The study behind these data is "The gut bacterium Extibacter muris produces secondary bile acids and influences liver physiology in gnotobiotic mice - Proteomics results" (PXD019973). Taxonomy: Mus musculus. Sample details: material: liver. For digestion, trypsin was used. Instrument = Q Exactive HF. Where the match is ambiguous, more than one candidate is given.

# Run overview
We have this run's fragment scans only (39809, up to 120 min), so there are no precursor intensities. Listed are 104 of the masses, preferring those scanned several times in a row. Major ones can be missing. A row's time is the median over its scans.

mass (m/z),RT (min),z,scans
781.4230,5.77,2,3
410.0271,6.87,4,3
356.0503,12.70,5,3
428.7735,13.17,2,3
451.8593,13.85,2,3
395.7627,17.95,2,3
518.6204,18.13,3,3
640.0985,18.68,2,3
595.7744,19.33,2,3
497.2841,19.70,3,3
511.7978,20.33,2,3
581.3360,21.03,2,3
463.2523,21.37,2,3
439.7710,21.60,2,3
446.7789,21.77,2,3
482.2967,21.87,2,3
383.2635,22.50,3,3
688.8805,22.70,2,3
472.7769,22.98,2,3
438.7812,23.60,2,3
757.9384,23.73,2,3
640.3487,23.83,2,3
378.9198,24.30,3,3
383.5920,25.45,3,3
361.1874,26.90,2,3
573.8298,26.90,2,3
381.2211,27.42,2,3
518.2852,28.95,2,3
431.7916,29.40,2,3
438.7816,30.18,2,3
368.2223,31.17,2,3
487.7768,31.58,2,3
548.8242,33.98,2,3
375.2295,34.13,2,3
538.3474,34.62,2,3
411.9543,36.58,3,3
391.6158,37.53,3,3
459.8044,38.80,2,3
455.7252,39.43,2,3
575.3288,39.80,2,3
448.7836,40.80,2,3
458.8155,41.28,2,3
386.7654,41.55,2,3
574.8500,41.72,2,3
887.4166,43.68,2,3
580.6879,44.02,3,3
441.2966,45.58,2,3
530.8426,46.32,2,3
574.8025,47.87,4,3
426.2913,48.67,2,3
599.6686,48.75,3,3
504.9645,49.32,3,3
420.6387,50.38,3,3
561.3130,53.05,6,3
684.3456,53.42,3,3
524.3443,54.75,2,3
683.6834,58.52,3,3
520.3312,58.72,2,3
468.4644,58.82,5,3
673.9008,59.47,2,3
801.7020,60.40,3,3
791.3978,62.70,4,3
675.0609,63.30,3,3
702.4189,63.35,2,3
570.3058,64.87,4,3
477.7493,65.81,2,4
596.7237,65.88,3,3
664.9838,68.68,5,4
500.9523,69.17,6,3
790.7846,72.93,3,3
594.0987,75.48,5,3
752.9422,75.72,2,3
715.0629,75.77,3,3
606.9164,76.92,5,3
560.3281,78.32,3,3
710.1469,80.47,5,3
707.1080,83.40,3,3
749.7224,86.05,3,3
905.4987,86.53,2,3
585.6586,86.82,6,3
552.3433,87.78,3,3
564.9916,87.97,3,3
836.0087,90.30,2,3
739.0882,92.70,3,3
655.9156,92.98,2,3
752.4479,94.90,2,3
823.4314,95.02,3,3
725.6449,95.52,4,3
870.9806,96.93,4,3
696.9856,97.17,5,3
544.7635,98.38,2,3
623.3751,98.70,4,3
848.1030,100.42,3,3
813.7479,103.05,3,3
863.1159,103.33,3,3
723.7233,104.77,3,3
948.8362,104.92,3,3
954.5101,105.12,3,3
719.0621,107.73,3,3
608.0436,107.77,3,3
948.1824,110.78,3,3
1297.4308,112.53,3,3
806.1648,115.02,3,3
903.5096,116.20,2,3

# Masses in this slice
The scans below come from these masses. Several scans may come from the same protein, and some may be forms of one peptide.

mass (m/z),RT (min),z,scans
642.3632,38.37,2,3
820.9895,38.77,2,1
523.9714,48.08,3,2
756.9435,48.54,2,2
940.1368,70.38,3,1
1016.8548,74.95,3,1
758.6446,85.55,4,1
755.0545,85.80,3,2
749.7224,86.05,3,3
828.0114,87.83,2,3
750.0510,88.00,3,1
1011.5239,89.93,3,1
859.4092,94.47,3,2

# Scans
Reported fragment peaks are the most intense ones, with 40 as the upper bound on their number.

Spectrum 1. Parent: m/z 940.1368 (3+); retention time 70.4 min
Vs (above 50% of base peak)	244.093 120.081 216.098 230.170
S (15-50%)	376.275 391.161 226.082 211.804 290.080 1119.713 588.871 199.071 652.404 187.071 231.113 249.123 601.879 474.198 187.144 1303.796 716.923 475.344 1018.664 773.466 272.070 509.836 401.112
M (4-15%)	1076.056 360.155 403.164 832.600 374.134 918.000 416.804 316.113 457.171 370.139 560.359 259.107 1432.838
Best candidate: NEFTLGEEC[Carbamidomethyl]ELETM[Oxidation]TGEK[TMT6plex]VK[TMT6plex]
Estimated confidence: very likely, 90%
Protein: Fatty acid-binding protein, liver (Fabp1, P12710)
Fragment assignments: 120.08 [F immonium], 187.07 [internal-GE], 216.10 [a2], 226.08 [b2-H2O], 230.17 [tag ion], 231.11 [internal-FT-H2O], 244.09 [b2], 249.12 [internal-FT], 272.07 [internal-EC[Carbamidomethyl]-H2O], 290.08 [internal-EC[Carbamidomethyl]], 316.11 [internal-GEE], 374.13 [b3-NH3], 376.28 [y1], 391.16 [b3], 403.16 [internal-C[Carbamidomethyl]EL], 416.80 [y3++], 474.20 [b4-H2O], 475.34 [y2], 509.84 [y5++], 560.36 [y6++], 832.60 [y3], 1018.66 [y5], 1119.71 [y6], 1303.80 [y8-CH4SO], 1432.84 [y9-CH4SO]

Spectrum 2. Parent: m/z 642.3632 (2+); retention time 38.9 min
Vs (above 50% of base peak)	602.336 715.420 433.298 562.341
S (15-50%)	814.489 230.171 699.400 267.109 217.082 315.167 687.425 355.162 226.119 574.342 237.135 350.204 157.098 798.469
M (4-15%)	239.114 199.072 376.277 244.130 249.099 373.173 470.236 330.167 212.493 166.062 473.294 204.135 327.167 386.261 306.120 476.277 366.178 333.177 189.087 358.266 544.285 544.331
Best candidate: GVSEIVHEGK[TMT6plex]
Estimated confidence: near certain, 99%
Protein: Fatty acid-binding protein, liver (Fabp1, P12710)
Fragment assignments: 157.10 [b2], 226.12 [b3-H2O], 230.17 [tag ion], 244.13 [b3], 330.17 [internal-SEI], 355.16 [b4-H2O], 358.27 [y1-H2O], 366.18 [internal-VHE], 373.17 [b4], 376.28 [y1], 433.30 [y2], 544.33 [y3-H2O], 562.34 [y3], 699.40 [y4], 798.47 [y5]

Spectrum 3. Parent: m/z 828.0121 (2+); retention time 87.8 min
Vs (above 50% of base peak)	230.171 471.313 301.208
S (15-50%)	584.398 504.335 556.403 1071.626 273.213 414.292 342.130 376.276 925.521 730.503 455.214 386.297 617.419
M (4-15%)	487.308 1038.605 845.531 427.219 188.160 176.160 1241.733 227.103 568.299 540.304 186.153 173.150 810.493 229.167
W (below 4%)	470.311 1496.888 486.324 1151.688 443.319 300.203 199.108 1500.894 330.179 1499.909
Best candidate: [TMT6plex]-AIGLPEDLIQK[TMT6plex]
Estimated confidence: near certain, 99%
Protein: Fatty acid-binding protein, liver (Fabp1, P12710)
Fragment assignments: 199.11 [internal-PE-CO], 227.10 [internal-PE], 230.17 [tag ion], 273.21 [a1], 301.21 [b1], 342.13 [internal-PED], 376.28 [y1], 386.30 [a2], 414.29 [b2], 443.32 [a3], 455.21 [internal-LPED], 471.31 [b3], 486.32 [y2-H2O], 487.31 [y2-NH3], 504.34 [y2], 556.40 [a4], 568.30 [internal-PEDLI], 584.40 [b4], 617.42 [y3], 730.50 [y4], 810.49 [b6], 845.53 [y5], 925.52 [b7], 1038.61 [b8], 1071.63 [y7], 1151.69 [b9], 1241.73 [y9]

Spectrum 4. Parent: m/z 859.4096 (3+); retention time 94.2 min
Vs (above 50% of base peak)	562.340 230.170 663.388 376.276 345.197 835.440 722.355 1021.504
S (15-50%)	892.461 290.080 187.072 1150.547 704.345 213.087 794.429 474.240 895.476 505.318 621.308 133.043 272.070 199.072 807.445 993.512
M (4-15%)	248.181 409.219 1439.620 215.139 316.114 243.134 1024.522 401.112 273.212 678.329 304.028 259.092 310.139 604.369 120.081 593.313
Best candidate: [TMT6plex]-N[Deamidated]EFTLGEEC[Carbamidomethyl]ELETMTGEK[TMT6plex]
Estimated confidence: near certain, 99%
Protein: Fatty acid-binding protein, liver (Fabp1, P12710)
Fragment assignments: 120.08 [F immonium], 133.04 [C(cam) immonium], 187.07 [internal-GE], 215.14 [internal-TL], 230.17 [tag ion], 243.13 [internal-EL], 259.09 [internal-EE], 272.07 [internal-EC[Carbamidomethyl]-H2O], 290.08 [internal-EC[Carbamidomethyl]], 316.11 [internal-GEE], 345.20 [b1], 376.28 [y1], 474.24 [b2], 505.32 [y2], 562.34 [y3], 593.31 [a3], 621.31 [b3], 663.39 [y4], 704.35 [b4-H2O], 722.36 [b4], 794.43 [y5], 807.45 [a5], 835.44 [b5], 892.46 [b6], 895.48 [y6], 993.51 [a7], 1021.50 [b7], 1024.52 [y7], 1150.55 [b8], 1439.62 [b10]

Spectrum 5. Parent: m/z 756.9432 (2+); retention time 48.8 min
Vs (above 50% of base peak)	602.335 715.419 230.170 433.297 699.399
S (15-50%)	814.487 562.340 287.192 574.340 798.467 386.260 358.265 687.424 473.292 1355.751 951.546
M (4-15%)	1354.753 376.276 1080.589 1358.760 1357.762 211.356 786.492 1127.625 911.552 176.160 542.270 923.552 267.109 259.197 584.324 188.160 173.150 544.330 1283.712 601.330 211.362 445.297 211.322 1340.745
Compared with scan 2, this peptide measures about 229.16 Da heavier. Recurring here: that scan's y1, y2, y3, y4 and y5. Moved by the same mass: that scan's b2 to 386.26, b3 to 473.29, b4 to 602.34.
Best candidate: [TMT6plex]-GVSEIVHEGK[TMT6plex]
Estimated confidence: near certain, 99%
Protein: Fatty acid-binding protein, liver (Fabp1, P12710)
Fragment assignments: 230.17 [tag ion], 259.20 [a1], 267.11 [internal-HE], 287.19 [b1], 358.27 [a2], 376.28 [y1], 386.26 [b2], 433.30 [y2], 445.30 [a3], 473.29 [b3], 544.33 [y3-H2O], 562.34 [y3], 574.34 [a4], 584.32 [b4-H2O], 602.34 [b4], 687.42 [a5], 699.40 [y4], 715.42 [b5], 786.49 [a6], 798.47 [y5], 814.49 [b6], 911.55 [y6], 923.55 [a7], 951.55 [b7], 1080.59 [b8], 1127.63 [y8]

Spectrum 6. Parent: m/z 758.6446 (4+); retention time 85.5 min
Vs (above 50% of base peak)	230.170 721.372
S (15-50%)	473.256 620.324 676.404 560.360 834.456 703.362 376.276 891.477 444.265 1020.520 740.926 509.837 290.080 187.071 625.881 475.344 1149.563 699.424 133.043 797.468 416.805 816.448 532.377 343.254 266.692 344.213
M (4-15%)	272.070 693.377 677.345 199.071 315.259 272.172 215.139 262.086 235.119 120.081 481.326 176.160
Compared with scan 1, this peptide measures about 213.16 Da heavier. Recurring here: that scan's y1, y2, y3++, y5++ and y6++.
Best candidate: [TMT6plex]-NEFTLGEEC[Carbamidomethyl]ELETMTGEK[TMT6plex]VK[TMT6plex]
Estimated confidence: near certain, 99%
Protein: Fatty acid-binding protein, liver (Fabp1, P12710)
Fragment assignments: 120.08 [F immonium], 133.04 [C(cam) immonium], 187.07 [internal-GE], 215.14 [internal-TL], 230.17 [tag ion], 262.09 [internal-EC[Carbamidomethyl]-CO], 272.07 [internal-EC[Carbamidomethyl]-H2O], 290.08 [internal-EC[Carbamidomethyl]], 344.21 [b1], 376.28 [y1], 416.81 [y3++], 473.26 [b2], 475.34 [y2], 481.33 [y4++], 509.84 [y5++], 560.36 [y6++], 620.32 [b3], 625.88 [y7++], 676.40 [y8++], 693.38 [a4], 703.36 [b4-H2O], 721.37 [b4], 740.93 [y9++], 797.47 [y10++], 816.45 [b5-H2O], 834.46 [b5], 891.48 [b6], 1020.52 [b7], 1149.56 [b8]

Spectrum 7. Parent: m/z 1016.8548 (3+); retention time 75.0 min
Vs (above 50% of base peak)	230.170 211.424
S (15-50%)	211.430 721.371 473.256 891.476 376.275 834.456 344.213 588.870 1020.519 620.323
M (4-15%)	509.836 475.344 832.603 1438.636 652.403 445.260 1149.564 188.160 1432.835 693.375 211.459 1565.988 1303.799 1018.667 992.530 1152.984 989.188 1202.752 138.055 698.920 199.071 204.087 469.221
Best candidate: [TMT6plex]-NEFTLGEEC[Carbamidomethyl]ELETM[Oxidation]TGEK[TMT6plex]VK[TMT6plex] isolated at M+1
Estimated confidence: near certain, 99%
Protein: Fatty acid-binding protein, liver (Fabp1, P12710)
Fragment assignments: 230.17 [tag ion], 344.21 [b1], 376.28 [y1], 445.26 [a2], 473.26 [b2], 475.34 [y2], 509.84 [y5++], 620.32 [b3], 693.38 [a4], 721.37 [b4], 832.60 [y3], 834.46 [b5], 891.48 [b6], 992.53 [a7], 1018.67 [y5], 1020.52 [b7], 1149.56 [b8], 1202.75 [y7-CH4SO], 1303.80 [y8-CH4SO], 1432.84 [y9-CH4SO], 1438.64 [b10]

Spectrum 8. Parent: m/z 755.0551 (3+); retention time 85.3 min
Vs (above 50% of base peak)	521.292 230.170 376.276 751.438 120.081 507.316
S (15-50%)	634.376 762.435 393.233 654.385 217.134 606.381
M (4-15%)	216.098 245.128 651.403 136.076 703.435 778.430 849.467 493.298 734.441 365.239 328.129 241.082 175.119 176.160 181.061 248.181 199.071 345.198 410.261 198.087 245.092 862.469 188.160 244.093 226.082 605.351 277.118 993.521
Best candidate: [TMT6plex]-YQLQSQENFEP[Oxidation]FMK[TMT6plex]
Estimated confidence: very likely, 85%
Also possible: [TMT6plex]-YQLQSQENFEPFM[Oxidation]K[TMT6plex], long shot, 10%
The peaks do not settle the modification site.
Protein: Fatty acid-binding protein, liver (Fabp1, P12710)
Fragment assignments, assuming the first: 120.08 [F immonium], 136.08 [Y immonium], 198.09 [internal-QS-H2O], 216.10 [internal-QS], 226.08 [internal-EN-H2O], 230.17 [tag ion], 244.09 [internal-EN], 277.12 [internal-FE], 365.24 [a1], 376.28 [y1], 393.23 [b1], 493.30 [a2], 507.32 [y2], 521.29 [b2], 606.38 [a3], 634.38 [b3], 654.39 [y3], 734.44 [a4], 762.44 [b4], 849.47 [b5]

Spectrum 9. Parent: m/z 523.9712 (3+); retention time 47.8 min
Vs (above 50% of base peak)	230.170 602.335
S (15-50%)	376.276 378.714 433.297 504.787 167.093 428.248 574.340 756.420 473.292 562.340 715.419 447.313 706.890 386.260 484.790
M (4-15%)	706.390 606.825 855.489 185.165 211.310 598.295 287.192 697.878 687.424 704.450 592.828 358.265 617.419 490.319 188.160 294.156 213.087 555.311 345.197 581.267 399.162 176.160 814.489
Compared with scan 5, the neutral mass is about 57.02 Da heavier. Shared peaks include that scan's b2, b3, b4, b5, b6, y1, y2 and y3. Shifted by that mass: that scan's y4 to 756.42, y5 to 855.49.
Best candidate: [TMT6plex]-GVSEIVH[Carbamidomethyl]EGK[TMT6plex]
Estimated confidence: very likely, 90%
Protein: Fatty acid-binding protein, liver (Fabp1, P12710)
Fragment assignments: 230.17 [tag ion], 287.19 [b1], 294.16 [internal-VH[Carbamidomethyl]], 358.27 [a2], 376.28 [y1], 378.71 [y4++], 386.26 [b2], 428.25 [y5++], 433.30 [y2], 473.29 [b3], 484.79 [y6++], 504.79 [b7++], 562.34 [y3], 574.34 [a4], 592.83 [y8++], 602.34 [b4], 687.42 [a5], 715.42 [b5], 756.42 [y4], 814.49 [b6], 855.49 [y5]

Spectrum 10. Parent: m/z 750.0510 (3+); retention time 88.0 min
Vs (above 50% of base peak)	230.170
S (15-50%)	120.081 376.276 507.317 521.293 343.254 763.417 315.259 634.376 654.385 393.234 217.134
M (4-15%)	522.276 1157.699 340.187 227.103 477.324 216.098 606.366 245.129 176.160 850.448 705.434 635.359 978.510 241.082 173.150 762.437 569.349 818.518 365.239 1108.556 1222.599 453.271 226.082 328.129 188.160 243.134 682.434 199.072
Against scan 8, this peptide measures about 15.01 Da lighter. Shared peaks include scan 8's b1, b2, b3, y1, y2 and y3.
Best candidate: [TMT6plex]-YQLQ[Deamidated]SQENFEPFMK[TMT6plex]
Estimated confidence: likely, 70%
Also possible: [TMT6plex]-YQ[Deamidated]LQSQENFEPFMK[TMT6plex], long shot, 20%
The peaks do not settle the modification site.
Protein: Fatty acid-binding protein, liver (Fabp1, P12710)
Fragment assignments, assuming the first: 120.08 [F immonium], 216.10 [internal-SQ], 217.13 [internal-PF-CO], 227.10 [internal-EP], 230.17 [tag ion], 243.13 [internal-LQ[Deamidated]], 245.13 [internal-PF], 365.24 [a1], 376.28 [y1], 393.23 [b1], 507.32 [y2], 521.29 [b2], 634.38 [b3], 654.39 [y3], 763.42 [b4], 850.45 [b5], 978.51 [b6]

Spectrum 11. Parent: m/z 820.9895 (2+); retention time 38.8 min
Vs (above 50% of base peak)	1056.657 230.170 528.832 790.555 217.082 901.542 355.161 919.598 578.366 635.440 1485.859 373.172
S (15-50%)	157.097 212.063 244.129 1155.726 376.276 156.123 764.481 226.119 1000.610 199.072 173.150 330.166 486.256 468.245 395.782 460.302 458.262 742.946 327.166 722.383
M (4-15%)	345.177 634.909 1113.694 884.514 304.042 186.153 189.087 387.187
Against scan 2, the neutral mass is about 357.25 Da heavier. The peaks in common include that scan's b2, b3, b4 and y1. Shifted by that mass: scan 2's y2 to 790.56 (y3 here), y3 to 919.60 (y4 here), y4 to 1056.66 (y5 here), y5 to 1155.73 (y6 here).
Best candidate: GVSEIVHEGK[TMT6plex]K[TMT6plex]
Estimated confidence: near certain, 99%
Protein: Fatty acid-binding protein, liver (Fabp1, P12710)
Fragment assignments: 157.10 [b2], 189.09 [internal-SE-CO], 199.07 [internal-SE-H2O], 217.08 [internal-SE], 226.12 [b3-H2O], 230.17 [tag ion], 244.13 [b3], 330.17 [internal-SEI], 345.18 [a4], 355.16 [b4-H2O], 373.17 [b4], 376.28 [y1], 458.26 [a5], 468.25 [b5-H2O], 486.26 [b5], 528.83 [y5++], 578.37 [y6++], 634.91 [y7++], 722.38 [b7], 742.95 [y9++], 790.56 [y3], 919.60 [y4], 1056.66 [y5], 1155.73 [y6]

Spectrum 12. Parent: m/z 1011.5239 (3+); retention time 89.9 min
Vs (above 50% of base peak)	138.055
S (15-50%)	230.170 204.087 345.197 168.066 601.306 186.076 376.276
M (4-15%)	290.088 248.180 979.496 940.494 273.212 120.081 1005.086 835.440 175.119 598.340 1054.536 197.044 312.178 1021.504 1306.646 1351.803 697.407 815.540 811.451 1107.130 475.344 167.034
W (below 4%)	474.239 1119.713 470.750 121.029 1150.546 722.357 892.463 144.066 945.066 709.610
Compared with scan 6, the neutral mass is about 1.00 Da heavier. Recurring here: that scan's y1 and y2. Moved by the same mass: scan 6's b4 to 722.36, b5 to 835.44, b6 to 892.46, b7 to 1021.50, b8 to 1150.55.
Best candidate: [TMT6plex]-N[Deamidated]EFTLGEEC[Carbamidomethyl]ELETMTGEK[TMT6plex]VK[TMT6plex]
Estimated confidence: very likely, 90%
Protein: Fatty acid-binding protein, liver (Fabp1, P12710)
Fragment assignments: 120.08 [F immonium], 230.17 [tag ion], 345.20 [b1], 376.28 [y1], 474.24 [b2], 475.34 [y2], 722.36 [b4], 835.44 [b5], 892.46 [b6], 1021.50 [b7], 1119.71 [y6], 1150.55 [b8], 1351.80 [y8]

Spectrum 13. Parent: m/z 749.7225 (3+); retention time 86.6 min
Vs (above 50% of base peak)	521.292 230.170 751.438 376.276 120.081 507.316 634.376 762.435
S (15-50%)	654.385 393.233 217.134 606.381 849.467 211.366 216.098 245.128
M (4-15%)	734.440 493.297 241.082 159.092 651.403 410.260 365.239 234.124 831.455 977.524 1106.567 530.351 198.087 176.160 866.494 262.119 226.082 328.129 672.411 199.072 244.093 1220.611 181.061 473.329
Relative to scan 8, this peptide measures about 16.00 Da lighter. Recurring here: that scan's b1, b2, b3, b4, b5, y1, y2 and y3.
Best candidate: [TMT6plex]-YQLQSQENFEPFMK[TMT6plex]
Estimated confidence: near certain, 99%
Protein: Fatty acid-binding protein, liver (Fabp1, P12710)
Fragment assignments: 120.08 [F immonium], 198.09 [internal-QS-H2O], 216.10 [internal-QS], 217.13 [internal-PF-CO], 226.08 [internal-EN-H2O], 230.17 [tag ion], 234.12 [internal-NF-CO], 244.09 [internal-EN], 245.13 [internal-PF], 262.12 [internal-NF], 365.24 [a1], 376.28 [y1], 393.23 [b1], 493.30 [a2], 507.32 [y2], 521.29 [b2], 606.38 [a3], 634.38 [b3], 654.39 [y3], 734.44 [a4], 751.44 [y4], 762.44 [b4], 831.46 [b5-H2O], 849.47 [b5], 977.52 [b6], 1106.57 [b7], 1220.61 [b8]

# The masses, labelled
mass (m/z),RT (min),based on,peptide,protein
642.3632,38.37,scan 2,GVSEIVHEGK[TMT6plex],Fabp1
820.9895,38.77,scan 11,GVSEIVHEGK[TMT6plex]K[TMT6plex],Fabp1
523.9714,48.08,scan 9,[TMT6plex]-GVSEIVH[Carbamidomethyl]EGK[TMT6plex],Fabp1
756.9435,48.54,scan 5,[TMT6plex]-GVSEIVHEGK[TMT6plex],Fabp1
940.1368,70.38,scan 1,NEFTLGEEC[Carbamidomethyl]ELETM[Oxidation]TGEK[TMT6plex]VK[TMT6plex],Fabp1
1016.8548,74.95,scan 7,[TMT6plex]-NEFTLGEEC[Carbamidomethyl]ELETM[Oxidation]TGEK[TMT6plex]VK[TMT6plex] isolated at M+1,Fabp1
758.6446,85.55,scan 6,[TMT6plex]-NEFTLGEEC[Carbamidomethyl]ELETMTGEK[TMT6plex]VK[TMT6plex],Fabp1
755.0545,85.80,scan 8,[TMT6plex]-YQLQSQENFEP[Oxidation]FMK[TMT6plex] (site uncertain),Fabp1
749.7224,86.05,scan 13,[TMT6plex]-YQLQSQENFEPFMK[TMT6plex],Fabp1
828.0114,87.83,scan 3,[TMT6plex]-AIGLPEDLIQK[TMT6plex],Fabp1
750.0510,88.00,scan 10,[TMT6plex]-YQLQ[Deamidated]SQENFEPFMK[TMT6plex] (site uncertain),Fabp1
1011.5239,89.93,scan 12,[TMT6plex]-N[Deamidated]EFTLGEEC[Carbamidomethyl]ELETMTGEK[TMT6plex]VK[TMT6plex],Fabp1
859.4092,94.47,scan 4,[TMT6plex]-N[Deamidated]EFTLGEEC[Carbamidomethyl]ELETMTGEK[TMT6plex],Fabp1

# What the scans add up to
- Scans 1, 2, 3, 4, 5, 6, 7, 8, 9, 10, 11, 12 and 13: 6 peptides of Fatty acid-binding protein, liver (Fabp1, P12710). These scans cover residues 7-31, 37-47 and 61-80 of its 127 residues.